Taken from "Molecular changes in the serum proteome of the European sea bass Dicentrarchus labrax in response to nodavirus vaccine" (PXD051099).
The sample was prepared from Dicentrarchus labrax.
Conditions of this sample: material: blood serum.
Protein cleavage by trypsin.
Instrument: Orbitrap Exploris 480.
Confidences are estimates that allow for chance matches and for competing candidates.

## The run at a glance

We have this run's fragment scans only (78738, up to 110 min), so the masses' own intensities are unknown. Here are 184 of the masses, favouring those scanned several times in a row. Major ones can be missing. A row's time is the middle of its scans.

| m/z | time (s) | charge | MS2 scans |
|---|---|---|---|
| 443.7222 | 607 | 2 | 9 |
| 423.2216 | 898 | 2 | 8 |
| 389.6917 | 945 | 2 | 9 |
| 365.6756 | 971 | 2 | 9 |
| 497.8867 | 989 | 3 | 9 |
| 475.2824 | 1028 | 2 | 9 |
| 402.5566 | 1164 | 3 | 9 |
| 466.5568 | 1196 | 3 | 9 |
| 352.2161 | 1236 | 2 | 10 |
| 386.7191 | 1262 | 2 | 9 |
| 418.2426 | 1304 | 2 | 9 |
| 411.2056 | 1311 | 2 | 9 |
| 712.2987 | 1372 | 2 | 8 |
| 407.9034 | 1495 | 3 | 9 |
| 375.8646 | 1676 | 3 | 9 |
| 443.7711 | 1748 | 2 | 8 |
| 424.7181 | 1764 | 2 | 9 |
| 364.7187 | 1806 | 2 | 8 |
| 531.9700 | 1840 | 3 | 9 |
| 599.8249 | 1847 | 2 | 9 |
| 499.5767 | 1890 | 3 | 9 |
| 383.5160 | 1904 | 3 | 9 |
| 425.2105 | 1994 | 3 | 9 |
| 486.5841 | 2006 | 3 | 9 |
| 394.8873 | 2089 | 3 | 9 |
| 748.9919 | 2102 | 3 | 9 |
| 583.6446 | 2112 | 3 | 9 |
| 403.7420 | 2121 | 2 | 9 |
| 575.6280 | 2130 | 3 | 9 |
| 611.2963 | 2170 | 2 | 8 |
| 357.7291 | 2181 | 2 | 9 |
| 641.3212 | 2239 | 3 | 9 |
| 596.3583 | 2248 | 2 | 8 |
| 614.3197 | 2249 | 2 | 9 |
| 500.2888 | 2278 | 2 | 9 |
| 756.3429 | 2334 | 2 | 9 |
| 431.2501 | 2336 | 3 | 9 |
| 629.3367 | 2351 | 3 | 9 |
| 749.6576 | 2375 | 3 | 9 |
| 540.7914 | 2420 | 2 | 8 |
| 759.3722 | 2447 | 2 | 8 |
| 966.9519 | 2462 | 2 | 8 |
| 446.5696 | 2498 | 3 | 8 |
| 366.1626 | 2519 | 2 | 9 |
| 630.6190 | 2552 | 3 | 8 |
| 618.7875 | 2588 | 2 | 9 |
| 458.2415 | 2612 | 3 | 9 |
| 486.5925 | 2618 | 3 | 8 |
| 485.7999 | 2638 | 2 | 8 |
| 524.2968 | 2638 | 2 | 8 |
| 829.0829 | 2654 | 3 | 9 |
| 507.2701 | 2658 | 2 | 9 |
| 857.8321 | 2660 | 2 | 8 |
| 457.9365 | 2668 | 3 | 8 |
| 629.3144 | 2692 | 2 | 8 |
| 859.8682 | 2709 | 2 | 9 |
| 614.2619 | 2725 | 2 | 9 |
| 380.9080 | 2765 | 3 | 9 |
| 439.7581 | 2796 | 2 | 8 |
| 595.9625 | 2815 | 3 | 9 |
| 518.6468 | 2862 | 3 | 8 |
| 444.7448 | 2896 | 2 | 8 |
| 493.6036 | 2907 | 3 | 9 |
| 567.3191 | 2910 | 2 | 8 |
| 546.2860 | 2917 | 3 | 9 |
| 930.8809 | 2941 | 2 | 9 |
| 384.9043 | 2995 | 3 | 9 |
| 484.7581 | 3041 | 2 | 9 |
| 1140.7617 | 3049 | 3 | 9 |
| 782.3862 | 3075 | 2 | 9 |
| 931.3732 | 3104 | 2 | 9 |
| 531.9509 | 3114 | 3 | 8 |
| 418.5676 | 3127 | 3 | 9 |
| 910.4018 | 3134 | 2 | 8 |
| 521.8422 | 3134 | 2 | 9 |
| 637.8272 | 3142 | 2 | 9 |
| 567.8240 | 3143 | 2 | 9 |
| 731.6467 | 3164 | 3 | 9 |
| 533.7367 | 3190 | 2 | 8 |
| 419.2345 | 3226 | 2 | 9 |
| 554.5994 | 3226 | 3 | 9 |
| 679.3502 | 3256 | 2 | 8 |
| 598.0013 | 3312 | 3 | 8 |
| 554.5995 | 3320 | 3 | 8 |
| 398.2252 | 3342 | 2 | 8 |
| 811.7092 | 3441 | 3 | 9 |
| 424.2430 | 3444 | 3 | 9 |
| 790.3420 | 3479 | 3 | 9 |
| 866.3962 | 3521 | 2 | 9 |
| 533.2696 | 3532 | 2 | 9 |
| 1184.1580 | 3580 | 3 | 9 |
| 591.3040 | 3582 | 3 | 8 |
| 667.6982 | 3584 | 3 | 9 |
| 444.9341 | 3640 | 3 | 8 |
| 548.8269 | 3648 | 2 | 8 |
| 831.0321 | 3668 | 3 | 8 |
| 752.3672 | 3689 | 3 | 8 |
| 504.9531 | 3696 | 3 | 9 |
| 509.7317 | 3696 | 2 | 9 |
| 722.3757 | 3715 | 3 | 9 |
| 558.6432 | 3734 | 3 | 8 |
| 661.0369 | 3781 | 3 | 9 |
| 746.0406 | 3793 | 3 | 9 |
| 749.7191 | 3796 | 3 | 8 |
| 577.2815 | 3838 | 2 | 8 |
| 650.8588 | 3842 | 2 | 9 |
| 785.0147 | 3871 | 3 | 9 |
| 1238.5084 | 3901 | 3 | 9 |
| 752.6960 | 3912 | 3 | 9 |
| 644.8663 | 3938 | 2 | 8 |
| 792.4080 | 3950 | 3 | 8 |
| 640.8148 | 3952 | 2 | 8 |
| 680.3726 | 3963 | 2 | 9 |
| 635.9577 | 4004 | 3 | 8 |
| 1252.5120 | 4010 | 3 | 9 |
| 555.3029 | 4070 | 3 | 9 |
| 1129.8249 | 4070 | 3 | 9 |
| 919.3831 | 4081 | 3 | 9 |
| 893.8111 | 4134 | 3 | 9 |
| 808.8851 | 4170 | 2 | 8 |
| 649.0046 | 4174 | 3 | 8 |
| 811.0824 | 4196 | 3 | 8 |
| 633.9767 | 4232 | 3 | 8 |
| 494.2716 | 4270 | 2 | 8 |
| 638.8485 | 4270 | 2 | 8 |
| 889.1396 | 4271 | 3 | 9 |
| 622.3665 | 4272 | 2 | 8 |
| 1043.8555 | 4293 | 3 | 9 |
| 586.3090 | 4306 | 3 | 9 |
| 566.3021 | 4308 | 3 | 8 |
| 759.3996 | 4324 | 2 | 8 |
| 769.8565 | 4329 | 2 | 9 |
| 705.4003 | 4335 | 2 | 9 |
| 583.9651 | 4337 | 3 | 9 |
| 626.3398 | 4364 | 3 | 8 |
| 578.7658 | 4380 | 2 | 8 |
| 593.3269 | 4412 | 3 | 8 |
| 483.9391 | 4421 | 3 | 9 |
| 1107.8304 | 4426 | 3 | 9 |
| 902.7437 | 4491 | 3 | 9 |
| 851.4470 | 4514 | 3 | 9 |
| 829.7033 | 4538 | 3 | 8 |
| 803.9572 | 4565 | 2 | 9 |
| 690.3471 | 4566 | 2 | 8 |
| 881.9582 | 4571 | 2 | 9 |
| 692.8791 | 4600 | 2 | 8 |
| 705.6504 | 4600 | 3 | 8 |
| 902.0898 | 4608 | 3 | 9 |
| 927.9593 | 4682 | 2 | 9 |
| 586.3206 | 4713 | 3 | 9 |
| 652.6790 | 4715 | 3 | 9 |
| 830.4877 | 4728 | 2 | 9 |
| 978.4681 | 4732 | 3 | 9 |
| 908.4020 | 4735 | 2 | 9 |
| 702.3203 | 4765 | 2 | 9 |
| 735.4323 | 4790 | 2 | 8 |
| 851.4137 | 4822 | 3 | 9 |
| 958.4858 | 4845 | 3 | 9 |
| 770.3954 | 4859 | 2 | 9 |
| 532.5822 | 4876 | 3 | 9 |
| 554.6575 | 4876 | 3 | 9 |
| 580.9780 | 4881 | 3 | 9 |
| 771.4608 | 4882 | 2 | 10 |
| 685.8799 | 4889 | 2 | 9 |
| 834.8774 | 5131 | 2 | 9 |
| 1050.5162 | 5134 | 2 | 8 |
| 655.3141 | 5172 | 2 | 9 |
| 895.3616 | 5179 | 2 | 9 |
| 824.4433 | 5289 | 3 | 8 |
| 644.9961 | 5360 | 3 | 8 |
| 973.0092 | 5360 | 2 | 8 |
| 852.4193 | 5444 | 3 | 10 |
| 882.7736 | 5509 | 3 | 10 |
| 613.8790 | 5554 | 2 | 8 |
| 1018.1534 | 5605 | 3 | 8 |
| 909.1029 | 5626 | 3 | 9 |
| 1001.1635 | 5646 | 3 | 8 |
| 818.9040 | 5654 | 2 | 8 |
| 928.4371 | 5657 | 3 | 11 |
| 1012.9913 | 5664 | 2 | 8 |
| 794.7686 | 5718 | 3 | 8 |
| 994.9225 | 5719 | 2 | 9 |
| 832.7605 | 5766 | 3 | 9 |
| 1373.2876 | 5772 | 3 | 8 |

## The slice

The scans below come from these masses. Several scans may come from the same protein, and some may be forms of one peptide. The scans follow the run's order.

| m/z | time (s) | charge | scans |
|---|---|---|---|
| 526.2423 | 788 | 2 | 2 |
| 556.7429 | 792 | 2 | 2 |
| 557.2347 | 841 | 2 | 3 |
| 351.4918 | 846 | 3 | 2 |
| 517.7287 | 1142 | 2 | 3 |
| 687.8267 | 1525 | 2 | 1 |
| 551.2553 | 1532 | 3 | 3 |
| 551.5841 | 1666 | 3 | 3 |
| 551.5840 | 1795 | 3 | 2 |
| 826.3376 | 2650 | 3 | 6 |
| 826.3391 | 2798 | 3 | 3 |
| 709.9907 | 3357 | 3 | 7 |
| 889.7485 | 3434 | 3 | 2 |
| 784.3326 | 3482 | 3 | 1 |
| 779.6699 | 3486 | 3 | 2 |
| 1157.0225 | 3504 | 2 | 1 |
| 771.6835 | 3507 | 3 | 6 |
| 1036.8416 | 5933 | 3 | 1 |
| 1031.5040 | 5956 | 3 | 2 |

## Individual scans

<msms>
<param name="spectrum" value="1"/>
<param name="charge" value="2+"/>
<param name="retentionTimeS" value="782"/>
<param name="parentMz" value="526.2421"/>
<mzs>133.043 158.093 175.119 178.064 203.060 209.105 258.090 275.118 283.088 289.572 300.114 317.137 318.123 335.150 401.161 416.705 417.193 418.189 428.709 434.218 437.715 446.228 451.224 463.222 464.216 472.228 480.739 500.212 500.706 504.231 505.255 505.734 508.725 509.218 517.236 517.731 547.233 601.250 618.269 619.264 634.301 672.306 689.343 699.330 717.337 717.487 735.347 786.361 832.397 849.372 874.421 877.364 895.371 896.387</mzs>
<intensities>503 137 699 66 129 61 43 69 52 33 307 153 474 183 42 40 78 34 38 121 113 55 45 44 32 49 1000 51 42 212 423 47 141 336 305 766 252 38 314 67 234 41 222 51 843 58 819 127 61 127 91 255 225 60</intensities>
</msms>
Assignments: y(1) +R (175.119), y(2) +C[Carbamidomethyl] (335.150), y(3) +V (434.218), y(4) +A (505.255), y(5) +E (634.301), y(6) +T (735.347), y(7)^2+ +R (446.228), b(2) +C[Carbamidomethyl]R (317.137), b(3) +T (418.189), b(4) +E (547.233), b(5) +A (618.269), b(6) +V (717.337), b(7) +C[Carbamidomethyl] (877.364), y(1)-NH3 (158.093), y(2)-NH3 (318.123), y(3)-NH3 (417.193), y(7)-NH3 (874.421), y(7)-NH3^2+ (437.715), b(2)-NH3 (300.114), b(3)-NH3 (401.161), b(5)-NH3 (601.250), b(6)-H2O (699.330), a(1) (133.043), a(6) (689.343), a(7) (849.372), precursor-H2O^2+ (517.236), precursor-NH3^2+ (517.731)
Putative peptide: C[Carbamidomethyl]RTEAVC[Carbamidomethyl]R
Probability correct: 0.99
From: Protein AMBP (LOC127370529, A0A8P4GKL5)

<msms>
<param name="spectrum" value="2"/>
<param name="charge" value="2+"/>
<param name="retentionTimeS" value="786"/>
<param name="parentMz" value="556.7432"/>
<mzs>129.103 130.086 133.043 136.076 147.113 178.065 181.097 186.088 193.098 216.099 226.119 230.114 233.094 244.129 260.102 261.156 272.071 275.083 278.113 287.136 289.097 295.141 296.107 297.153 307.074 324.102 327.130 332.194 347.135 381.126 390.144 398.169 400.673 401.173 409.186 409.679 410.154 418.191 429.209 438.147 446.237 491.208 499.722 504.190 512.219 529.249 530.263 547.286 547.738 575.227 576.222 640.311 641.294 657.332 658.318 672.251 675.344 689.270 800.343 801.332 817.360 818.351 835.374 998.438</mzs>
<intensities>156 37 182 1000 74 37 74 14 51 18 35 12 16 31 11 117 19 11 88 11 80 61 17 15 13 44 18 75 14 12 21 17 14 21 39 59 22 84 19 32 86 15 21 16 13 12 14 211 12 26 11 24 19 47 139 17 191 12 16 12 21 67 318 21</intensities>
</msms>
Assignments: y(1) +K (147.113), y(2) +N (261.156), y(3) +A (332.194), y(4) +N (446.237), y(5) +T (547.286), y(6) +Q (675.344), y(7) +C[Carbamidomethyl] (835.374), y(7)^2+ (418.191), y(8) +Y (998.438), y(8)^2+ (499.722), b(3) +GGY (278.113), b(4) +C[Carbamidomethyl] (438.147), y(1)-H2O (129.103), y(1)-NH3 (130.086), y(2)-NH3 (244.129), y(4)-NH3 (429.209), y(5)-NH3 (530.263), y(6)-H2O (657.332), y(6)-NH3 (658.318), y(7)-H2O (817.360), y(7)-NH3 (818.351), y(7)-H2O^2+ (409.186), y(7)-NH3^2+ (409.679), y(8)-NH3^2+ (491.208), b(3)-H2O (260.102), a(4) (410.154), precursor-H2O^2+ (547.738), internal NA (186.088), internal TN (216.099), internal QT (230.114), internal TNA (287.136), internal C[Carbamidomethyl]Q (289.097), internal YC[Carbamidomethyl]-CO (296.107), internal YC[Carbamidomethyl] (324.102), internal GYC[Carbamidomethyl] (381.126), internal C[Carbamidomethyl]QT (390.144), internal C[Carbamidomethyl]QTN (504.190), imm(C(cam)) (133.043), imm(Y) (136.076)
Putative peptide: GGYC[Carbamidomethyl]QTNANK
Probability correct: 0.99
From: Protein AMBP (LOC127370529, A0A8P4GKL5)

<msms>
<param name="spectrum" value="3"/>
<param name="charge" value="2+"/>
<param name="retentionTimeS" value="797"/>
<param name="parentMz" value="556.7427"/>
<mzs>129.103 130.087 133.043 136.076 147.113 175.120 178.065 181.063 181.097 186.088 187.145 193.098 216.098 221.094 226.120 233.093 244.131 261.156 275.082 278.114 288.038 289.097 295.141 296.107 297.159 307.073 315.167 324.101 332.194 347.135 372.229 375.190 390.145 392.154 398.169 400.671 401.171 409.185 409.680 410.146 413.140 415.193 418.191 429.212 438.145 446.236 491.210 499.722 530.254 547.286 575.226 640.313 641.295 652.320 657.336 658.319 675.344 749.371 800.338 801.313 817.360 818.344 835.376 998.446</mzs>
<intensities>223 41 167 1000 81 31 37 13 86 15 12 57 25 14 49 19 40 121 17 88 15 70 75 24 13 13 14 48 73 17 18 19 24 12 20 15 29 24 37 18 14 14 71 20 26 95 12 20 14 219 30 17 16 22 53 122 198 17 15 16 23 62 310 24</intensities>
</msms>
The same precursor as scan 2 and at about the same time. The peaks in common include scan 2's y(3), y(4), y(5), y(6), y(7), y(7)^2+, y(8) and y(8)^2+.
Assignments: y(1) +K (147.113), y(2) +N (261.156), y(3) +A (332.194), y(4) +N (446.236), y(5) +T (547.286), y(6) +Q (675.344), y(7) +C[Carbamidomethyl] (835.376), y(7)^2+ (418.191), y(8) +Y (998.446), y(8)^2+ (499.722), b(3) +GGY (278.114), b(4) +C[Carbamidomethyl] (438.145), y(1)-H2O (129.103), y(1)-NH3 (130.087), y(2)-NH3 (244.131), y(3)-NH3 (315.167), y(4)-NH3 (429.212), y(5)-NH3 (530.254), y(6)-H2O (657.336), y(6)-NH3 (658.319), y(7)-H2O (817.360), y(7)-NH3 (818.344), y(7)-H2O^2+ (409.185), y(7)-NH3^2+ (409.680), y(8)-NH3^2+ (491.210), internal NA (186.088), internal GY-CO (193.098), internal TN (216.098), internal GY (221.094), internal C[Carbamidomethyl]Q (289.097), internal YC[Carbamidomethyl]-CO (296.107), internal YC[Carbamidomethyl] (324.101), internal C[Carbamidomethyl]QT (390.145), internal QTNA (415.193), imm(C(cam)) (133.043), imm(Y) (136.076)
Putative peptide: GGYC[Carbamidomethyl]QTNANK
Probability correct: 0.99
From: Protein AMBP (LOC127370529, A0A8P4GKL5)

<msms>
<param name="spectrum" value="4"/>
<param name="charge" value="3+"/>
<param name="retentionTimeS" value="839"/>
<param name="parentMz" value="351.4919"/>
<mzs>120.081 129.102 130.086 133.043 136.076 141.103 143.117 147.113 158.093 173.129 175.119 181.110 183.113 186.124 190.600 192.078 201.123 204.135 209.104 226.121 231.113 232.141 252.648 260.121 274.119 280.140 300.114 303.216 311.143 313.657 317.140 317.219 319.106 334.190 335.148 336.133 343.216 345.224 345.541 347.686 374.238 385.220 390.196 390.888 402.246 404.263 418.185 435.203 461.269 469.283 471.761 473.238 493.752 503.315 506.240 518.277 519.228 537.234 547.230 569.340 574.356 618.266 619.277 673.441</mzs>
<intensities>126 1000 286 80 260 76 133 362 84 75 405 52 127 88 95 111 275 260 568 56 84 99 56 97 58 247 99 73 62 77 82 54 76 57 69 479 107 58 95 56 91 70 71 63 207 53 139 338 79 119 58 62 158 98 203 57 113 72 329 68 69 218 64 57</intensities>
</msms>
Assignments: no assignments
Putative peptide: none found

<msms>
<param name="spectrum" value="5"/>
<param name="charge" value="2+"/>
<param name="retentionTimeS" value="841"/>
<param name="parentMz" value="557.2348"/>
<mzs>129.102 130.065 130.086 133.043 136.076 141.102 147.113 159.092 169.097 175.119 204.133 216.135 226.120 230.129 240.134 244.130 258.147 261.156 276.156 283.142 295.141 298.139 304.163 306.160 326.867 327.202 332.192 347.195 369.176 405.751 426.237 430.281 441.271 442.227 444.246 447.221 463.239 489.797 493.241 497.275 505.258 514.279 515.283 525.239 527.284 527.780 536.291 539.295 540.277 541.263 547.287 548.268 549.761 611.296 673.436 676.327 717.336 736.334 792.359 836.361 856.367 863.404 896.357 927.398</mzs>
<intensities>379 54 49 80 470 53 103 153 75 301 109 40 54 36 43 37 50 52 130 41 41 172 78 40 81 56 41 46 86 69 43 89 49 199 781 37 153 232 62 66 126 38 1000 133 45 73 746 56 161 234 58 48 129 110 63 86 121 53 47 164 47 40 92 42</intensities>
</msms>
Against scan 2, this peptide measures about 0.98 Da heavier. The peaks in common include that scan's y(1), y(2) and y(3). Shifted by that mass: that scan's y(4) to 447.221, y(5) to 548.268, y(6) to 676.327, y(7) to 836.361.
Assignments: y(1) +K (147.113), y(2) +N (261.156), y(3) +A (332.192), y(4) +N[Deamidated] (447.221), y(5) +T (548.268), y(6) +Q (676.327), y(7) +C[Carbamidomethyl] (836.361), y(1)-H2O (129.102), y(1)-NH3 (130.086), y(2)-NH3 (244.130), imm(C(cam)) (133.043), imm(Y) (136.076)
Putative peptide: GGYC[Carbamidomethyl]QTN[Deamidated]ANK
Probability correct: 0.80
Alternatives: GGYC[Carbamidomethyl]Q[Deamidated]TNANK (confidence 0.05)
The peaks do not settle the modification site.
From: Protein AMBP (LOC127370529, A0A8P4GKL5)

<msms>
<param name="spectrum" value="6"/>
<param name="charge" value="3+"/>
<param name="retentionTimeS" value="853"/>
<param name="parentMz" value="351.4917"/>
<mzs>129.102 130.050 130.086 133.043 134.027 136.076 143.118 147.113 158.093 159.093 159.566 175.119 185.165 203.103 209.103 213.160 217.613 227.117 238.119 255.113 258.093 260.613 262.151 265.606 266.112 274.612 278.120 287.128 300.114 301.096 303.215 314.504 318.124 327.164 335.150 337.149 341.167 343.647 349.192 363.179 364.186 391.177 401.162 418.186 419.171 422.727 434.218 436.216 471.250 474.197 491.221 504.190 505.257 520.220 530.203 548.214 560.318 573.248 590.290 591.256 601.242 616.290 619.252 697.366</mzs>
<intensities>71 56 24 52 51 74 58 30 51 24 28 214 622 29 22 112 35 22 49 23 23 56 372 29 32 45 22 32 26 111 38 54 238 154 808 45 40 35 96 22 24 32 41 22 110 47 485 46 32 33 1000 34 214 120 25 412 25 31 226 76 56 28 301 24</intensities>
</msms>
Relative to scan 1, this peptide measures about 0.98 Da heavier. Recurring here: scan 1's y(1), y(2), y(3) and y(4). Shifted by that mass: scan 1's b(2) to 318.124, b(3) to 419.171, b(4) to 548.214, b(5) to 619.252.
Assignments: y(1) +R (175.119), y(2) +C[Carbamidomethyl] (335.150), y(3) +V (434.218), y(3)^2+ (217.613), y(4) +A (505.257), b(2) +C[Carbamidomethyl]R[Deamidated] (318.124), b(2)^2+ (159.566), b(3) +T (419.171), b(4) +E (548.214), b(4)^2+ (274.612), b(5) +A (619.252), y(1)-NH3 (158.093), y(5)-H2O (616.290), b(2)-H2O (300.114), b(2)-NH3 (301.096), b(3)-H2O (401.162), b(4)-H2O (530.203), b(4)-H2O^2+ (265.606), b(5)-H2O (601.242), a(1) (133.043), a(3) (391.177), a(4) (520.220), a(5) (591.256)
Putative peptide: C[Carbamidomethyl]R[Deamidated]TEAVC[Carbamidomethyl]R
Probability correct: 0.85
Alternatives: another sequence or form (confidence 0.15)
From: Protein AMBP (LOC127370529, A0A8P4GKL5)

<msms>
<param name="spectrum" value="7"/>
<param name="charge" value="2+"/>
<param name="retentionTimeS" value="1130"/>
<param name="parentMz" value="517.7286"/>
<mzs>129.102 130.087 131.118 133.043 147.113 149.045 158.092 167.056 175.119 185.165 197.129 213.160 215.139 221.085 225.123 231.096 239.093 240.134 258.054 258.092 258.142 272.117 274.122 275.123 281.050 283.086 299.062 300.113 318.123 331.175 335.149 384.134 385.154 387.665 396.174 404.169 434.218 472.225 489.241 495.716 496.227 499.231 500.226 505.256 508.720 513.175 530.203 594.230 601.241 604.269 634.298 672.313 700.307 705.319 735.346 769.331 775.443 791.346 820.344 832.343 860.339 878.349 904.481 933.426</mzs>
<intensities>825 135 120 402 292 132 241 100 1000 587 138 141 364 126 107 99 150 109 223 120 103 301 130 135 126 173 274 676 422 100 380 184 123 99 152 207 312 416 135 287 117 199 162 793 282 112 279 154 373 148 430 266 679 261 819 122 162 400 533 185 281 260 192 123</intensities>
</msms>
Compared with scan 1, this peptide measures about 17.03 Da lighter. Shared peaks include scan 1's y(1), y(2), y(3), y(4), y(5) and y(6). Shifted by that mass: scan 1's b(2) to 300.113, b(4) to 530.203, b(5) to 601.241, b(6) to 700.307, b(7) to 860.339.
Assignments: y(1) +R (175.119), y(2) +C[Carbamidomethyl] (335.149), y(3) +V (434.218), y(4) +A (505.256), y(5) +E (634.298), y(6) +T (735.346), b(2) +C[Pyro-carbamidomethyl]R (300.113), b(4) +TE (530.203), b(5) +A (601.241), b(6) +V (700.307), b(7) +C[Carbamidomethyl] (860.339), y(1)-NH3 (158.092), y(2)-NH3 (318.123), b(2)-NH3 (283.086), b(3)-NH3 (384.134), b(4)-NH3 (513.175), a(2) (272.117), a(6) (672.313), a(7) (832.343), precursor-H2O^2+ (508.720), internal TE (231.096), imm(C(cam)) (133.043)
Putative peptide: C[Pyro-carbamidomethyl]RTEAVC[Carbamidomethyl]R
Probability correct: 0.75
Alternatives: another sequence or form (confidence 0.25)
From: Protein AMBP (LOC127370529, A0A8P4GKL5), if the peptide is right

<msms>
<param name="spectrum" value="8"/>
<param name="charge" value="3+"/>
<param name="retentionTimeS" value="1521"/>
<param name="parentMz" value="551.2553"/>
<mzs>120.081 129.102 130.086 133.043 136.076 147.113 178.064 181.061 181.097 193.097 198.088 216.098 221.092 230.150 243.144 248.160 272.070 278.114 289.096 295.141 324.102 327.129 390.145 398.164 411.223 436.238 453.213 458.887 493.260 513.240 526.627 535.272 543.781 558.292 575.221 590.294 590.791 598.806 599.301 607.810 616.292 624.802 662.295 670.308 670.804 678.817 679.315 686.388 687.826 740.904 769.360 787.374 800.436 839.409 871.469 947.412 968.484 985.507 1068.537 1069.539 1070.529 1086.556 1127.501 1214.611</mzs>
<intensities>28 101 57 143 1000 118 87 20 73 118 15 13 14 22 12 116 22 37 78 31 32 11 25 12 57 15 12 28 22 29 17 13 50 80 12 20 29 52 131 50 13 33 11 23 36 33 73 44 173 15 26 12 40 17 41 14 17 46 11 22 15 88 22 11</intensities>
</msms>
Against scan 2, the neutral mass is about 539.27 Da heavier. The peaks in common include that scan's b(3) and y(1). Shifted by that mass: that scan's y(2) to 800.436 (y(6) here), y(3) to 871.469 (y(7) here), y(4) to 985.507 (y(8) here), y(5) to 1086.556 (y(9) here), y(6) to 1214.611 (y(10) here).
Assignments: y(1) +K (147.113), y(2) +T (248.160), y(3) +Y (411.223), y(4) +F (558.292), y(5) +K (686.388), y(6) +N (800.436), y(7) +A (871.469), y(7)^2+ (436.238), y(8) +N (985.507), y(8)^2+ (493.260), y(9) +T (1086.556), y(9)^2+ (543.781), y(10) +Q (1214.611), y(10)^2+ (607.810), y(11)^2+ +C[Carbamidomethyl] (687.826), y(11)^3+ (458.887), y(12)^2+ +Y (769.360), y(12)^3+ (513.240), b(3) +GGY (278.114), y(1)-H2O (129.102), y(1)-NH3 (130.086), y(2)-H2O (230.150), y(8)-NH3 (968.484), y(9)-H2O (1068.537), y(9)-NH3 (1069.539), y(9)-NH3^2+ (535.272), y(10)-H2O^2+ (598.806), y(10)-NH3^2+ (599.301), y(11)-H2O^2+ (678.817), y(11)-NH3^2+ (679.315), internal GY-CO (193.097), internal TN-H2O (198.088), internal TN (216.098), internal GY (221.092), internal NK (243.144), internal C[Carbamidomethyl]Q (289.096), internal YC[Carbamidomethyl] (324.102), internal C[Carbamidomethyl]QT (390.145), imm(F) (120.081), imm(C(cam)) (133.043), imm(Y) (136.076)
Putative peptide: GGYC[Carbamidomethyl]QTNANKFYTK
Probability correct: 0.99
From: Protein AMBP (LOC127370529, A0A8P4GKL5)

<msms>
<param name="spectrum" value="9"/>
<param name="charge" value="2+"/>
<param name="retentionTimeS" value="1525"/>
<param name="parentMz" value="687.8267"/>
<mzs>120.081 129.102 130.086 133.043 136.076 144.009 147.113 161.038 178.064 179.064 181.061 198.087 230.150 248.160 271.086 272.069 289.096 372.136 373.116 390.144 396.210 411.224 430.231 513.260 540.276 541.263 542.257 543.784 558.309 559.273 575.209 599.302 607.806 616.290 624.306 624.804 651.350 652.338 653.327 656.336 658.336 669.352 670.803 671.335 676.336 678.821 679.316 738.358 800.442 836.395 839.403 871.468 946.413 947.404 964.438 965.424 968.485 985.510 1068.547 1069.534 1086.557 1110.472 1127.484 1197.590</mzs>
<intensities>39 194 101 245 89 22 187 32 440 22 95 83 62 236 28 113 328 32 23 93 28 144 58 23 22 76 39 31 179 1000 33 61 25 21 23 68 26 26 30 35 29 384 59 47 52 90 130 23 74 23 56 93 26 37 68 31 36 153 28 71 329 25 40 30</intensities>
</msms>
Compared with scan 8, the neutral mass is about 277.11 Da lighter. The peaks in common include scan 8's y(1), y(2), y(3), y(7), y(8), y(9), y(9)^2+ and y(10)^2+.
Assignments: y(1) +K (147.113), y(2) +T (248.160), y(3) +Y (411.224), y(7) (871.468), y(8) +N (985.510), y(9) +T (1086.557), y(9)^2+ (543.784), y(10)^2+ +Q (607.806), b(2) +C[Carbamidomethyl]Q (289.096), b(3) +T (390.144), b(8) (964.438), b(9) +Y (1127.484), y(1)-H2O (129.102), y(1)-NH3 (130.086), y(2)-H2O (230.150), y(4)-NH3 (541.263), y(8)-NH3 (968.485), y(9)-H2O (1068.547), y(9)-NH3 (1069.534), y(10)-NH3 (1197.590), y(10)-NH3^2+ (599.302), b(2)-H2O (271.086), b(2)-NH3 (272.069), b(3)-H2O (372.136), b(3)-NH3 (373.116), b(8)-H2O (946.413), b(8)-NH3 (947.404), b(9)-NH3 (1110.472), a(1) (133.043), precursor-H2O^2+ (678.821), precursor-NH3^2+ (679.316), imm(F) (120.081), imm(Y) (136.076)
Putative peptide: C[Carbamidomethyl]QTNANKFYTK
Probability correct: 0.99
From: Protein AMBP (LOC127370529, A0A8P4GKL5)

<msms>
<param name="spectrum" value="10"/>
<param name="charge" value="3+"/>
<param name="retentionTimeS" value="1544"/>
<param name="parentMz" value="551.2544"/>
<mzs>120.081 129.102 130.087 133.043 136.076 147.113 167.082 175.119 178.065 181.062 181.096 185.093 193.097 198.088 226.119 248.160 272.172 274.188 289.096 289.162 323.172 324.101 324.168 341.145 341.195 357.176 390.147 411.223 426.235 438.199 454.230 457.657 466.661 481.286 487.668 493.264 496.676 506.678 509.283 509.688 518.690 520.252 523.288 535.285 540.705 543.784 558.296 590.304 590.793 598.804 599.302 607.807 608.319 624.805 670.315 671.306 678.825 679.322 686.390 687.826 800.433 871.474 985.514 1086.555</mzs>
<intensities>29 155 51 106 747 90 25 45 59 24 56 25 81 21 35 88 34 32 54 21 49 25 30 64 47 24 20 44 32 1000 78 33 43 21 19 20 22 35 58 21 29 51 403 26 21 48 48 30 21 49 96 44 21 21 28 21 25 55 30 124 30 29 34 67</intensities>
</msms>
Same precursor as scan 8 and at about the same time. Recurring here: scan 8's y(6), y(7), y(8), y(8)^2+, y(9), y(9)^2+, y(10)^2+ and y(11)^2+.
Assignments: y(1) +K (147.113), y(2) +T (248.160), y(3) +Y (411.223), y(4) +F (558.296), y(5) +K (686.390), y(6) +N (800.433), y(7) +A (871.474), y(8) +N (985.514), y(8)^2+ (493.264), y(9) +T (1086.555), y(9)^2+ (543.784), y(10)^2+ +Q (607.807), y(11)^2+ +C[Carbamidomethyl] (687.826), y(1)-H2O (129.102), y(1)-NH3 (130.087), y(10)-H2O^2+ (598.804), y(10)-NH3^2+ (599.302), y(11)-H2O^2+ (678.825), y(11)-NH3^2+ (679.322), internal C[Carbamidomethyl]QT (390.147), imm(F) (120.081), imm(C(cam)) (133.043), imm(Y) (136.076)
Putative peptide: GGYC[Carbamidomethyl]QTNANKFYTK
Probability correct: 0.99
From: Protein AMBP (LOC127370529, A0A8P4GKL5)

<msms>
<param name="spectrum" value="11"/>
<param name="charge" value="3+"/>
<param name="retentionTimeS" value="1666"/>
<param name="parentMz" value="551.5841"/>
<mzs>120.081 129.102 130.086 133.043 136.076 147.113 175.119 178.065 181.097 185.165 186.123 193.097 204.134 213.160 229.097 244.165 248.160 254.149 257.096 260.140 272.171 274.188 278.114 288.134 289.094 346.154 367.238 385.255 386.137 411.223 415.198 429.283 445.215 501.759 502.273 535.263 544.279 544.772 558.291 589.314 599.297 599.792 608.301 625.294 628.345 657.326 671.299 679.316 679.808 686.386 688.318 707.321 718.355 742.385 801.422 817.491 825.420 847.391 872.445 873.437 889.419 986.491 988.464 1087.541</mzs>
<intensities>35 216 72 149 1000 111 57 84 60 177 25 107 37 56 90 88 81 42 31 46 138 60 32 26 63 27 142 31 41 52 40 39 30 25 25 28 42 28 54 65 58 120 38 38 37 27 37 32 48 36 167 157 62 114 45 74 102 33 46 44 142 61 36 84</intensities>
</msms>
Compared with scan 8, the neutral mass is about 0.99 Da heavier. The peaks in common include that scan's b(3), y(1), y(2), y(3), y(4) and y(5). Shifted by that mass, divided by the ion's charge: scan 8's y(7) to 872.445, y(8) to 986.491, y(9) to 1087.541, y(9)^2+ to 544.279, y(10)^2+ to 608.301.
Assignments: y(1) +K (147.113), y(2) +T (248.160), y(3) +Y (411.223), y(4) +F (558.291), y(5) +K (686.386), y(7) +AN[Deamidated] (872.445), y(8) +N (986.491), y(9) +T (1087.541), y(9)^2+ (544.279), y(10)^2+ +Q (608.301), y(11)^2+ +C[Carbamidomethyl] (688.318), b(3) +GGY (278.114), y(1)-H2O (129.102), y(1)-NH3 (130.086), y(9)-H2O^2+ (535.263), y(10)-H2O^2+ (599.297), y(10)-NH3^2+ (599.792), y(11)-H2O^2+ (679.316), y(11)-NH3^2+ (679.808), internal C[Carbamidomethyl]Q (289.094), imm(F) (120.081), imm(C(cam)) (133.043), imm(Y) (136.076)
Putative peptide: GGYC[Carbamidomethyl]QTNAN[Deamidated]KFYTK
Probability correct: 0.98
From: Protein AMBP (LOC127370529, A0A8P4GKL5)

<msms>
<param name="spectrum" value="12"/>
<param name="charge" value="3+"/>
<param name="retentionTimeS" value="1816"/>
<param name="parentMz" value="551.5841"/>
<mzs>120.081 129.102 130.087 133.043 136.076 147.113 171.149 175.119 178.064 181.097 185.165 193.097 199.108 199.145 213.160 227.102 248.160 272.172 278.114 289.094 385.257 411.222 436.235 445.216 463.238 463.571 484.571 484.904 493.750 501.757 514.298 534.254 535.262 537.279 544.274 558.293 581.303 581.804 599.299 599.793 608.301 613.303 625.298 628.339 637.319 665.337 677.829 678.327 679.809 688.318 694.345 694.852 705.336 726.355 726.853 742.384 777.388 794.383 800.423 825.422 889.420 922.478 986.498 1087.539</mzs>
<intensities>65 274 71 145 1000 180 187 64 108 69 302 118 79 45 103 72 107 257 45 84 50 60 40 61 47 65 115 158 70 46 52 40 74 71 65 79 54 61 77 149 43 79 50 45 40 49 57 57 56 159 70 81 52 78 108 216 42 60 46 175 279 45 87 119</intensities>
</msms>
Same precursor as scan 11, but 2 min later. A modification may sit on another residue here, which would move the fragments between the two sites. Recurring here: that scan's y(2), y(3), y(4), y(8), y(9), y(9)^2+, y(10)^2+ and y(11)^2+.
Assignments: y(1) +K (147.113), y(2) +T (248.160), y(3) +Y (411.222), y(4) +F (558.293), y(6) +NK (800.423), y(7)^2+ +A (436.235), y(8) +N[Deamidated] (986.498), y(8)^2+ (493.750), y(9) +T (1087.539), y(9)^2+ (544.274), y(10)^2+ +Q (608.301), y(11)^2+ +C[Carbamidomethyl] (688.318), b(3) +GGY (278.114), y(1)-H2O (129.102), y(1)-NH3 (130.087), y(9)-H2O^2+ (535.262), y(10)-H2O^2+ (599.299), y(10)-NH3^2+ (599.793), y(11)-NH3^2+ (679.809), imm(F) (120.081), imm(C(cam)) (133.043), imm(Y) (136.076)
Putative peptide: GGYC[Carbamidomethyl]QTN[Deamidated]ANKFYTK
Probability correct: 0.95
From: Protein AMBP (LOC127370529, A0A8P4GKL5)

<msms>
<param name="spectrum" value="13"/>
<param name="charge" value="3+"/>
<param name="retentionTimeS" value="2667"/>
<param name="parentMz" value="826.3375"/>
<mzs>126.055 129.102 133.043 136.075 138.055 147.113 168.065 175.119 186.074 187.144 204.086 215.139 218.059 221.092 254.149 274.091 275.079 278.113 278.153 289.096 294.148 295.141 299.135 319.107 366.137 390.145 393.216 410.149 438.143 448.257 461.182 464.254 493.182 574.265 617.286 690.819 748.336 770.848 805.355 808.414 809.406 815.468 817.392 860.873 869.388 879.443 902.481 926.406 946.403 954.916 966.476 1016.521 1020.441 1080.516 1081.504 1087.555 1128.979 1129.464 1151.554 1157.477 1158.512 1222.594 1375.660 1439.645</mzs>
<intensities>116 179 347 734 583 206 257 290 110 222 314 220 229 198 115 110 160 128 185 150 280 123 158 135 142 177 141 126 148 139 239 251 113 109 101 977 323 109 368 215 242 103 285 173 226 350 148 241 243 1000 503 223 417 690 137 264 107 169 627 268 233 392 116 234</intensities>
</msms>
Assignments: y(1) +R (175.119), y(9)^2+ (617.286), y(10)^2+ +F (690.819), y(11)^2+ +N[Deamidated] (748.336), y(12)^2+ +N (805.355), y(13)^2+ +Q (869.388), y(14)^2+ +N (926.406), y(15)^2+ +G (954.916), y(16)^2+ +M (1020.441), y(19)^2+ +GGC[Carbamidomethyl] (1157.477), b(2) +YG (221.092), b(3) +G (278.113), b(4) +C[Carbamidomethyl] (438.143), y(13)-NH3^2+ (860.873), y(15)-NH3^2+ (946.403), a(4) (410.149), internal GGC[Carbamidomethyl] (275.079), imm(C(cam)) (133.043), imm(Y) (136.075)
Putative peptide: YGGC[Carbamidomethyl]MGNQNN[Deamidated]FENEREC[Carbamidomethyl]LQR
Probability correct: 0.95
From: Protein AMBP (LOC127370529, A0A8P4GKL5)

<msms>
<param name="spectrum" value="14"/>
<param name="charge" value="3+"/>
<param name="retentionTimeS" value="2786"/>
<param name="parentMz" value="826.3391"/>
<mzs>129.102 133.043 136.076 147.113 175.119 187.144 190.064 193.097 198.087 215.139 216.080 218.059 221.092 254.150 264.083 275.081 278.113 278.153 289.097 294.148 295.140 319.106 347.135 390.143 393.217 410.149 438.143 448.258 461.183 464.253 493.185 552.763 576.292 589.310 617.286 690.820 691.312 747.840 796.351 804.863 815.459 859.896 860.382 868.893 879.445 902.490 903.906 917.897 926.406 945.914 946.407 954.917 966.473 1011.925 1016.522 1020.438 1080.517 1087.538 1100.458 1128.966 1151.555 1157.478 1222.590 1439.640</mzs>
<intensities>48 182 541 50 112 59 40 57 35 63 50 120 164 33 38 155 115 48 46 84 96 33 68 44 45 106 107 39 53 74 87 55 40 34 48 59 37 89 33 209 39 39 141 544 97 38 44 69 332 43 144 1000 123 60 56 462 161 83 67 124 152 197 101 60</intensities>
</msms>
Same precursor as scan 13, but 2 min later. A modification may sit on another residue here, which would move the fragments between the two sites. Shared peaks include that scan's b(4), y(1), y(9)^2+, y(10)^2+, y(14)^2+, y(15)^2+, y(16)^2+ and y(19)^2+.
Assignments: y(1) +R (175.119), y(4) +C[Carbamidomethyl]LQ (576.292), y(8)^2+ (552.763), y(9)^2+ +E (617.286), y(10)^2+ +F (690.820), y(11)^2+ +N (747.840), y(12)^2+ +N (804.863), y(13)^2+ +Q (868.893), y(14)^2+ +N[Deamidated] (926.406), y(15)^2+ +G (954.917), y(16)^2+ +M (1020.438), y(17)^2+ +C[Carbamidomethyl] (1100.458), y(18)^2+ +G (1128.966), y(19)^2+ +G (1157.478), b(2) +YG (221.092), b(3) +G (278.113), b(4) +C[Carbamidomethyl] (438.143), y(12)-NH3^2+ (796.351), y(13)-NH3^2+ (860.382), y(14)-NH3^2+ (917.897), y(15)-H2O^2+ (945.914), y(15)-NH3^2+ (946.407), y(16)-NH3^2+ (1011.925), a(2) (193.097), a(4) (410.149), internal GC[Carbamidomethyl]-CO (190.064), internal GC[Carbamidomethyl] (218.059), internal GGC[Carbamidomethyl] (275.081), imm(C(cam)) (133.043), imm(Y) (136.076)
Putative peptide: YGGC[Carbamidomethyl]MGN[Deamidated]QNNFENEREC[Carbamidomethyl]LQR
Probability correct: 0.95
From: Protein AMBP (LOC127370529, A0A8P4GKL5)

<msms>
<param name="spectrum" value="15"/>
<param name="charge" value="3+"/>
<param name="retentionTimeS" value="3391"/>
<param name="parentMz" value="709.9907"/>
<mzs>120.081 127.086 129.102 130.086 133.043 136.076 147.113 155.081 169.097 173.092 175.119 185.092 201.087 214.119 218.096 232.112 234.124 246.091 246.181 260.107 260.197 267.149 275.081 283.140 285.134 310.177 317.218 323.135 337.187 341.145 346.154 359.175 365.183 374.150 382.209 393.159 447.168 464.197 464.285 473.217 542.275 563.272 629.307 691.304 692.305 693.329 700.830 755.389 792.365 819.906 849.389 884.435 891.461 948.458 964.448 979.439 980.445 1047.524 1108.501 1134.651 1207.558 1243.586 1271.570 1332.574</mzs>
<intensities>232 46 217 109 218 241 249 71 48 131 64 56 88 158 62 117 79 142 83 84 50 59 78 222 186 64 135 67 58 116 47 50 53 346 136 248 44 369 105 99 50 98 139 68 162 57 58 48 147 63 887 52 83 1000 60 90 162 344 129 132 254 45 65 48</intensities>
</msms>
Assignments: y(1) +K (147.113), y(2) +L (260.197), y(13)^2+ (755.389), y(14)^2+ +E (819.906), y(15)^2+ +E (884.435), y(16)^2+ +C[Carbamidomethyl] (964.448), b(2) +AE (201.087), y(1)-H2O (129.102), y(1)-NH3 (130.086), a(2) (173.092), imm(C(cam)) (133.043), imm(Y) (136.076)
Putative peptide: AEC[Carbamidomethyl]EEYC[Carbamidomethyl]GVVKDDAELLK
Probability correct: 0.90
From: Protein AMBP (LOC127370529, A0A8P4GKL5)
Likely interfering peptide: VNC[Carbamidomethyl]VVGYSGFYR, 2+, precursor 710.84. Ions: y(1) (175.119), b(2) (214.119), b(3) (374.150), b(4) (473.217), y(4) (542.275), b(6) (629.307), y(6) (792.365), y(7) (849.389), y(8) (948.458), y(9) (1047.524), y(10) (1207.558)

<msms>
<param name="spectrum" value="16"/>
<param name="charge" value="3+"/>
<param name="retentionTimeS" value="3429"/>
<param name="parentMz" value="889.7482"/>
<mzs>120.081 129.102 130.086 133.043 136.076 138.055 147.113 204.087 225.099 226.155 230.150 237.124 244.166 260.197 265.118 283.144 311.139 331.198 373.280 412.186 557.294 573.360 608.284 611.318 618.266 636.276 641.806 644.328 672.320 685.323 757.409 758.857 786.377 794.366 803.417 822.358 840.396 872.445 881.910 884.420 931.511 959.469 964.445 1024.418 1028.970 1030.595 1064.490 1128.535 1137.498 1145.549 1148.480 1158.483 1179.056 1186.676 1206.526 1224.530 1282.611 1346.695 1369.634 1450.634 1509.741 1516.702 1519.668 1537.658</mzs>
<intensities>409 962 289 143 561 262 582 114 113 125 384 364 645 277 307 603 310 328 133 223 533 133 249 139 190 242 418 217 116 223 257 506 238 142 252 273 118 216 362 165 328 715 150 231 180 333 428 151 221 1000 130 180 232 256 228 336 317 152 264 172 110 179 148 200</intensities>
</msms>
Against scan 15, this peptide measures about 539.27 Da heavier. Recurring here: that scan's y(1), y(2), y(15)^2+ and y(16)^2+.
Assignments: y(1) +K (147.113), y(2) +L (260.197), y(3) +L (373.280), y(5) +AE (573.360), y(7) +DD (803.417), y(8) +K (931.511), y(9) +V (1030.595), y(11) +GV (1186.676), y(12) +C[Carbamidomethyl] (1346.695), y(13) +Y (1509.741), y(15)^2+ +EE (884.420), y(16)^2+ +C[Carbamidomethyl] (964.445), y(17)^2+ +E (1028.970), y(18)^2+ +A (1064.490), y(19)^2+ +K (1128.535), y(20)^2+ +T (1179.056), b(2) +FY (311.139), b(3) +T (412.186), b(5) +KA (611.318), b(9) (1158.483), y(1)-H2O (129.102), y(1)-NH3 (130.086), y(7)-NH3 (786.377), a(2) (283.144), imm(F) (120.081), imm(C(cam)) (133.043), imm(Y) (136.076)
Putative peptide: FYTKAEC[Carbamidomethyl]EEYC[Carbamidomethyl]GVVKDDAELLK
Probability correct: 0.99
From: Protein AMBP (LOC127370529, A0A8P4GKL5)

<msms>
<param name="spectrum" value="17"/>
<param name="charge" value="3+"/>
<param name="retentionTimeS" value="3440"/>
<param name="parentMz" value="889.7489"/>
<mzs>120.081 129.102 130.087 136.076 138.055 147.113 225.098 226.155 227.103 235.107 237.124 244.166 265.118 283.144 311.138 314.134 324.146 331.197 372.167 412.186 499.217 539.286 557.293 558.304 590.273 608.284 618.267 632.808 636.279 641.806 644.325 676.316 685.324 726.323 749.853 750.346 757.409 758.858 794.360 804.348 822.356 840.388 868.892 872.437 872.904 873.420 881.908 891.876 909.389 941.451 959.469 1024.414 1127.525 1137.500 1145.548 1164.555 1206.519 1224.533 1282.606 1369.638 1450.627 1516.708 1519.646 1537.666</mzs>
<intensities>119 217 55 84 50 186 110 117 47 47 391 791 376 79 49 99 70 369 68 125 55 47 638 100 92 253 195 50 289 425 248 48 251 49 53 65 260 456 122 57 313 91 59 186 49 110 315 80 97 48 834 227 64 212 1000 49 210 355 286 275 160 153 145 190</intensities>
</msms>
Same precursor as scan 16 and at about the same time. Shared peaks include that scan's b(2), b(3) and y(1).
Assignments: y(1) +K (147.113), b(2) +FY (311.138), b(3) +T (412.186), y(1)-H2O (129.102), y(1)-NH3 (130.087), a(2) (283.144), imm(F) (120.081), imm(Y) (136.076)
Putative peptide: FYTKAEC[Carbamidomethyl]EEYC[Carbamidomethyl]GVVKDDAELLK
Probability correct: 0.60
Alternatives: another sequence or form (confidence 0.40)
From: Protein AMBP (LOC127370529, A0A8P4GKL5), if the peptide is right

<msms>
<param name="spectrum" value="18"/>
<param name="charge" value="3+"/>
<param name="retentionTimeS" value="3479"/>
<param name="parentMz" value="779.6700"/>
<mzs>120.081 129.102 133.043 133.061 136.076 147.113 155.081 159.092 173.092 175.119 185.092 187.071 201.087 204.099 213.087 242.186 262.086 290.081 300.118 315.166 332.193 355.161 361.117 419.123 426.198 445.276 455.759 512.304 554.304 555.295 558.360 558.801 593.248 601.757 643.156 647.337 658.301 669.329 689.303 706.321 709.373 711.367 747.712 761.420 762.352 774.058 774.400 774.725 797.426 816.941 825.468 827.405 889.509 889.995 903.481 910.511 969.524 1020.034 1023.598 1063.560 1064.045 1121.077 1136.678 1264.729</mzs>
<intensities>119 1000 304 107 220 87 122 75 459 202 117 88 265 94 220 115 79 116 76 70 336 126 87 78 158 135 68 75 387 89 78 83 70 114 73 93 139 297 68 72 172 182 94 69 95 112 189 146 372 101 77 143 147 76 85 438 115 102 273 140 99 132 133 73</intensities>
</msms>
Assignments: y(1) +N (133.061), y(2) +A (204.099), y(3) +K (332.193), y(4) +L (445.276), y(5) +L (558.360), y(10)^2+ (558.801), b(2) +AE (201.087), b(3) +C[Carbamidomethyl] (361.117), b(5) +E[Cation:Al]E (643.156), y(2)-NH3 (187.071), y(3)-NH3 (315.166), a(2) (173.092), imm(C(cam)) (133.043), imm(Y) (136.076)
Putative peptide: AEC[Carbamidomethyl]EEYC[Carbamidomethyl]GVVKDDAELLKAN with an aluminium ion in place of three protons (+23.958 Da); the site is not settled
Probability correct: 0.40
Alternatives: another sequence or form (confidence 0.60)
From: Protein AMBP (LOC127370529, A0A8P4GKL5), if the peptide is right

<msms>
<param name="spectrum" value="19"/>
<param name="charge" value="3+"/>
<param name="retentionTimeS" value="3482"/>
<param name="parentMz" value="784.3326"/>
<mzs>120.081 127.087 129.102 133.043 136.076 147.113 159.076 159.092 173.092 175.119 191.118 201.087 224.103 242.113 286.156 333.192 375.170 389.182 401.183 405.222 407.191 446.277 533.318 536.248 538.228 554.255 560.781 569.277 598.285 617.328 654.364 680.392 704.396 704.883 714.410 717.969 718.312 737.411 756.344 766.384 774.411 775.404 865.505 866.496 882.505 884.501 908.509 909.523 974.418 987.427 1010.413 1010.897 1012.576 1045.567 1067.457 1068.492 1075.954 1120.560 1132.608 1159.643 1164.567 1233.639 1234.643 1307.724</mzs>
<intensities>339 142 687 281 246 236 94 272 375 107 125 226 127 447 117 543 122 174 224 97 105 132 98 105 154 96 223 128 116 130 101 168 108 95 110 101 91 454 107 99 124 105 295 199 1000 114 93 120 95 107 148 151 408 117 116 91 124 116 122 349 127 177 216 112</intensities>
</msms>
Assignments: no assignments
Putative peptide: not identified

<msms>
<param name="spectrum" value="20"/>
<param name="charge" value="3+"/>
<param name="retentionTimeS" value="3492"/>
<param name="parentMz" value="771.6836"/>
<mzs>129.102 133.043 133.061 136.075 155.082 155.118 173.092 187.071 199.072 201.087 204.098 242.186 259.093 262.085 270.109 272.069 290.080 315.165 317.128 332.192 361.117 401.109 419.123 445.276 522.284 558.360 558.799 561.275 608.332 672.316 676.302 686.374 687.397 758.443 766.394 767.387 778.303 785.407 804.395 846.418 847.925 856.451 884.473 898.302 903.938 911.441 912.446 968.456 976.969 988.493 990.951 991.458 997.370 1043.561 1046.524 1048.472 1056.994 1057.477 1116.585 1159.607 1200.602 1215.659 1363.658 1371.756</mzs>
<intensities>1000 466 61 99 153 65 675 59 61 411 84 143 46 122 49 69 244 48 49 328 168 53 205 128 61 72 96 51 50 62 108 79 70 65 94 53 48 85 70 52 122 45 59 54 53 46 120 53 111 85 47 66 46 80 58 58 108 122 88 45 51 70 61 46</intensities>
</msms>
Compared with scan 15, this peptide measures about 185.08 Da heavier. Shared peaks include that scan's b(2). Shifted by that mass, divided by the ion's charge: that scan's y(1) to 332.192 (y(3) here), y(2) to 445.276 (y(4) here), y(13)^2+ to 847.925 (y(15)^2+ here), y(14)^2+ to 912.446 (y(16)^2+ here), y(15)^2+ to 976.969 (y(17)^2+ here).
Assignments: y(1) +N (133.061), y(2) +A (204.098), y(3) +K (332.192), y(4) +L (445.276), y(5) +L (558.360), y(6) +E (687.397), y(7) +A (758.443), y(9) +DD (988.493), y(10) +K (1116.585), y(10)^2+ (558.799), y(11) +V (1215.659), y(11)^2+ (608.332), y(13) +GV (1371.756), y(13)^2+ (686.374), y(14)^2+ +C[Carbamidomethyl] (766.394), y(15)^2+ +Y (847.925), y(16)^2+ +E (912.446), y(17)^2+ +E (976.969), y(18)^2+ +C[Carbamidomethyl] (1056.994), b(2) +AE (201.087), b(3) +C[Carbamidomethyl] (361.117), b(13)^2+ (778.303), y(2)-NH3 (187.071), y(3)-NH3 (315.165), y(8)-NH3 (856.451), y(16)-NH3^2+ (903.938), y(17)-NH3^2+ (968.456), y(18)-NH3^2+ (1048.472), a(2) (173.092), internal LK (242.186), internal EE (259.093), internal EC[Carbamidomethyl]-CO (262.085), internal EC[Carbamidomethyl]-H2O (272.069), internal EC[Carbamidomethyl] (290.080), internal C[Carbamidomethyl]GV (317.128), internal EC[Carbamidomethyl]E-H2O (401.109), internal EC[Carbamidomethyl]E (419.123), imm(C(cam)) (133.043), imm(Y) (136.075)
Putative peptide: AEC[Carbamidomethyl]EEYC[Carbamidomethyl]GVVKDDAELLKAN
Probability correct: 0.99
From: Protein AMBP (LOC127370529, A0A8P4GKL5)
Likely interfering peptide: LRPASQLYNIIEIKDANSNR, 3+, precursor 772.42. Ions: y(5) (561.275), y(6) (676.302), y(7) (804.395), b(9) (1043.561), y(9) (1046.524), y(10) (1159.607)

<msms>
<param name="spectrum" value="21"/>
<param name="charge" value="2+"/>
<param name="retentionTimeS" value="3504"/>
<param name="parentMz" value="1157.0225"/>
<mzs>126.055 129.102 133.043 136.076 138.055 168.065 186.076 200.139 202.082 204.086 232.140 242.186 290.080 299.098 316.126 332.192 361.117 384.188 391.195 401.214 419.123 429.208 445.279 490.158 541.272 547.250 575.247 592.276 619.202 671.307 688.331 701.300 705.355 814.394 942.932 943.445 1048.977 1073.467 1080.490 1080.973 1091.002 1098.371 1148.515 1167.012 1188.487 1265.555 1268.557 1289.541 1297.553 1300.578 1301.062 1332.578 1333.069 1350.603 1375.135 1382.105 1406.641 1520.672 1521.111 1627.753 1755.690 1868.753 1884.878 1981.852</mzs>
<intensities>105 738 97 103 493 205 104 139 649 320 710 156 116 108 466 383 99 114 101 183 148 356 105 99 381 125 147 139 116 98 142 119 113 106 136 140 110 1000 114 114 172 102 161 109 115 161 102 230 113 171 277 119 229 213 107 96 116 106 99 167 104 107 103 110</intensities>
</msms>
The same neutral mass as scan 20, at another charge and at about the same time. Shared peaks include that scan's b(3), y(3) and y(4).
Assignments: y(3) +KAN (332.192), y(4) +L (445.279), b(3) +AEC[Carbamidomethyl] (361.117), b(4) +E (490.158), b(5) +E (619.202), b(9) (1098.371), b(15) (1755.690), b(16) +L (1868.753), b(17) +L (1981.852), b(19)^2+ +KA (1091.002), precursor-NH3^2+ (1148.515), imm(C(cam)) (133.043), imm(Y) (136.076)
Putative peptide: AEC[Carbamidomethyl]EEYC[Carbamidomethyl]GVVKDDAELLKAN
Probability correct: 0.90
From: Protein AMBP (LOC127370529, A0A8P4GKL5)
Likely interfering peptide: SNNLYLVANM[Oxidation]GDM[Oxidation]QPC[Carbamidomethyl]PLKTDPTSSC[Carbamidomethyl]PPDGR, 3+, precursor 1156.51. Ions: b(2) (202.082), y(2) (232.140), b(3) (316.126), b(4) (429.208), y(5) (541.272), b(5) (592.276), y(6) (701.300), b(6) (705.355), y(10) (1073.467), y(11) (1188.487), y(12) (1289.541)

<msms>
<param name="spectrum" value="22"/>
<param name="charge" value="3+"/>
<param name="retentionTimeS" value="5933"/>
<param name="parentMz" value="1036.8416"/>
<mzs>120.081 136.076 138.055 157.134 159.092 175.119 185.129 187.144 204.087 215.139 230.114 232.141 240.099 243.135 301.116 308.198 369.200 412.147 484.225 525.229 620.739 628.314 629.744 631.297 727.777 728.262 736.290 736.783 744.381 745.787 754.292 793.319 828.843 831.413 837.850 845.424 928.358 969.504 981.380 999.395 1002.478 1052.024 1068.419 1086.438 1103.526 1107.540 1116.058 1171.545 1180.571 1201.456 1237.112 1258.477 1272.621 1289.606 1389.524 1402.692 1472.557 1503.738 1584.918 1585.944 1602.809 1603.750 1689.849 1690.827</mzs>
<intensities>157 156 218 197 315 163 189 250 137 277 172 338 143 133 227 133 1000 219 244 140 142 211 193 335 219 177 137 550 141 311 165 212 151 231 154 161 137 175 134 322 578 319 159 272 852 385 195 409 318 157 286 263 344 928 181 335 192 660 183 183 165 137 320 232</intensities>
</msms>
Assignments: y(17)^2+ (969.504), b(6) (628.314), b(11) (1171.545), imm(F) (120.081), imm(Y) (136.076), imm(W) (159.092)
Putative peptide: LPM[Oxidation]AAQPC[Carbamidomethyl]TGQPPIWAFDSTAGLC[Carbamidomethyl]VLYK
Probability correct: 0.60
Alternatives: another sequence or form (confidence 0.40)
From: Protein AMBP (LOC127370529, A0A8P4GKL5), if the peptide is right

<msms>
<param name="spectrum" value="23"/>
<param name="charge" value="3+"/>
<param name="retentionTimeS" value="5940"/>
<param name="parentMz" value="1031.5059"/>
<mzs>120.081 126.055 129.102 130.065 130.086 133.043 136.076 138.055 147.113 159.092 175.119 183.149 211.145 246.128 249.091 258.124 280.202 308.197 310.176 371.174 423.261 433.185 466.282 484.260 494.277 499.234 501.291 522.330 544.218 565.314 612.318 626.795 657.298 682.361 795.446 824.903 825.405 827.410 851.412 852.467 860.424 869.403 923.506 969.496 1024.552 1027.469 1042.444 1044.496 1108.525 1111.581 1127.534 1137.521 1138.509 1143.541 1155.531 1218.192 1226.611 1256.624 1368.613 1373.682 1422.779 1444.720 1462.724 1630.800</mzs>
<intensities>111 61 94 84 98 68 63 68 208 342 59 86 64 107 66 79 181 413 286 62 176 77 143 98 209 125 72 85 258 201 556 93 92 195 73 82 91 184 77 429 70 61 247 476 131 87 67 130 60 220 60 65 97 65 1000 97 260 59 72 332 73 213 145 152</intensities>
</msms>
Assignments: y(1) +K (147.113), y(2) +Y (310.176), y(3) +L (423.261), y(4) +V (522.330), y(5) +C[Carbamidomethyl] (682.361), y(6) +L (795.446), y(7) +G (852.467), y(8) +A (923.506), y(9) +T (1024.552), y(10) +S (1111.581), y(11) +D (1226.611), y(12) +F (1373.682), y(13) +A (1444.720), y(14) +W (1630.800), y(17)^2+ +PPI (969.496), b(2) +LP (211.145), b(5) +MAA (484.260), b(6) +Q (612.318), b(8) +PC[Carbamidomethyl] (869.403), b(10) +TG (1027.469), b(11) +Q (1155.531), b(14) +PPI (1462.724), y(1)-H2O (129.102), y(1)-NH3 (130.086), b(11)-H2O (1137.521), b(11)-NH3 (1138.509), a(2) (183.149), a(11) (1127.534), internal WA (258.124), internal PPI (308.197), internal PMAA (371.174), internal PPIW (494.277), internal PMAAQ (499.234), internal PC[Carbamidomethyl]TGQ (544.218), internal PPIWA (565.314), imm(F) (120.081), imm(C(cam)) (133.043), imm(Y) (136.076), imm(W) (159.092)
Putative peptide: LPMAAQPC[Carbamidomethyl]TGQPPIWAFDSTAGLC[Carbamidomethyl]VLYK
Probability correct: 0.99
From: Protein AMBP (LOC127370529, A0A8P4GKL5)

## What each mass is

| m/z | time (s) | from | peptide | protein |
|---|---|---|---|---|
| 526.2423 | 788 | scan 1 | C[Carbamidomethyl]RTEAVC[Carbamidomethyl]R | Protein AMBP (A0A8P4GKL5) |
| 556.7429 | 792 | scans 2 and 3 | GGYC[Carbamidomethyl]QTNANK | Protein AMBP (A0A8P4GKL5) |
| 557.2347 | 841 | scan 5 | GGYC[Carbamidomethyl]QTN[Deamidated]ANK (site uncertain) | Protein AMBP (A0A8P4GKL5) |
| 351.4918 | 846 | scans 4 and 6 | C[Carbamidomethyl]R[Deamidated]TEAVC[Carbamidomethyl]R | Protein AMBP (A0A8P4GKL5) |
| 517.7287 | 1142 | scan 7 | C[Pyro-carbamidomethyl]RTEAVC[Carbamidomethyl]R (uncertain) | Protein AMBP (A0A8P4GKL5), if the peptide is right |
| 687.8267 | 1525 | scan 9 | C[Carbamidomethyl]QTNANKFYTK | Protein AMBP (A0A8P4GKL5) |
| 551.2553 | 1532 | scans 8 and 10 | GGYC[Carbamidomethyl]QTNANKFYTK | Protein AMBP (A0A8P4GKL5) |
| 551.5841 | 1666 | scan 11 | GGYC[Carbamidomethyl]QTNAN[Deamidated]KFYTK | Protein AMBP (A0A8P4GKL5) |
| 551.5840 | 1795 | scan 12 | GGYC[Carbamidomethyl]QTN[Deamidated]ANKFYTK | Protein AMBP (A0A8P4GKL5) |
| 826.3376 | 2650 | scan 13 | YGGC[Carbamidomethyl]MGNQNN[Deamidated]FENEREC[Carbamidomethyl]LQR | Protein AMBP (A0A8P4GKL5) |
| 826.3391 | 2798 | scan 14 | YGGC[Carbamidomethyl]MGN[Deamidated]QNNFENEREC[Carbamidomethyl]LQR | Protein AMBP (A0A8P4GKL5) |
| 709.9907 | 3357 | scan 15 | AEC[Carbamidomethyl]EEYC[Carbamidomethyl]GVVKDDAELLK | Protein AMBP (A0A8P4GKL5) |
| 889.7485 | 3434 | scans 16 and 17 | FYTKAEC[Carbamidomethyl]EEYC[Carbamidomethyl]GVVKDDAELLK | Protein AMBP (A0A8P4GKL5) |
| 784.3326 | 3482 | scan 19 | unlabelled | - |
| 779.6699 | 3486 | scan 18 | AEC[Carbamidomethyl]EEYC[Carbamidomethyl]GVVKDDAELLKAN + an aluminium ion in place of three protons (+23.958 Da) (site open) (only a guess) | Protein AMBP (A0A8P4GKL5), if the peptide is right |
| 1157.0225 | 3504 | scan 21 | AEC[Carbamidomethyl]EEYC[Carbamidomethyl]GVVKDDAELLKAN | Protein AMBP (A0A8P4GKL5) |
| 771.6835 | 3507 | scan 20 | AEC[Carbamidomethyl]EEYC[Carbamidomethyl]GVVKDDAELLKAN | Protein AMBP (A0A8P4GKL5) |
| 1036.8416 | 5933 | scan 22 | LPM[Oxidation]AAQPC[Carbamidomethyl]TGQPPIWAFDSTAGLC[Carbamidomethyl]VLYK (uncertain) | Protein AMBP (A0A8P4GKL5), if the peptide is right |
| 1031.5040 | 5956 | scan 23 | LPMAAQPC[Carbamidomethyl]TGQPPIWAFDSTAGLC[Carbamidomethyl]VLYK | Protein AMBP (A0A8P4GKL5) |

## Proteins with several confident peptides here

- Scans 1, 2, 3, 5, 6, 8, 9, 10, 11, 12, 13, 14, 15, 16, 20, 21 and 23: 9 peptides of Protein AMBP (LOC127370529, A0A8P4GKL5). These scans cover residues 267-356 of its 356 residues. Scans 7, 17, 18 and 22 may belong here too.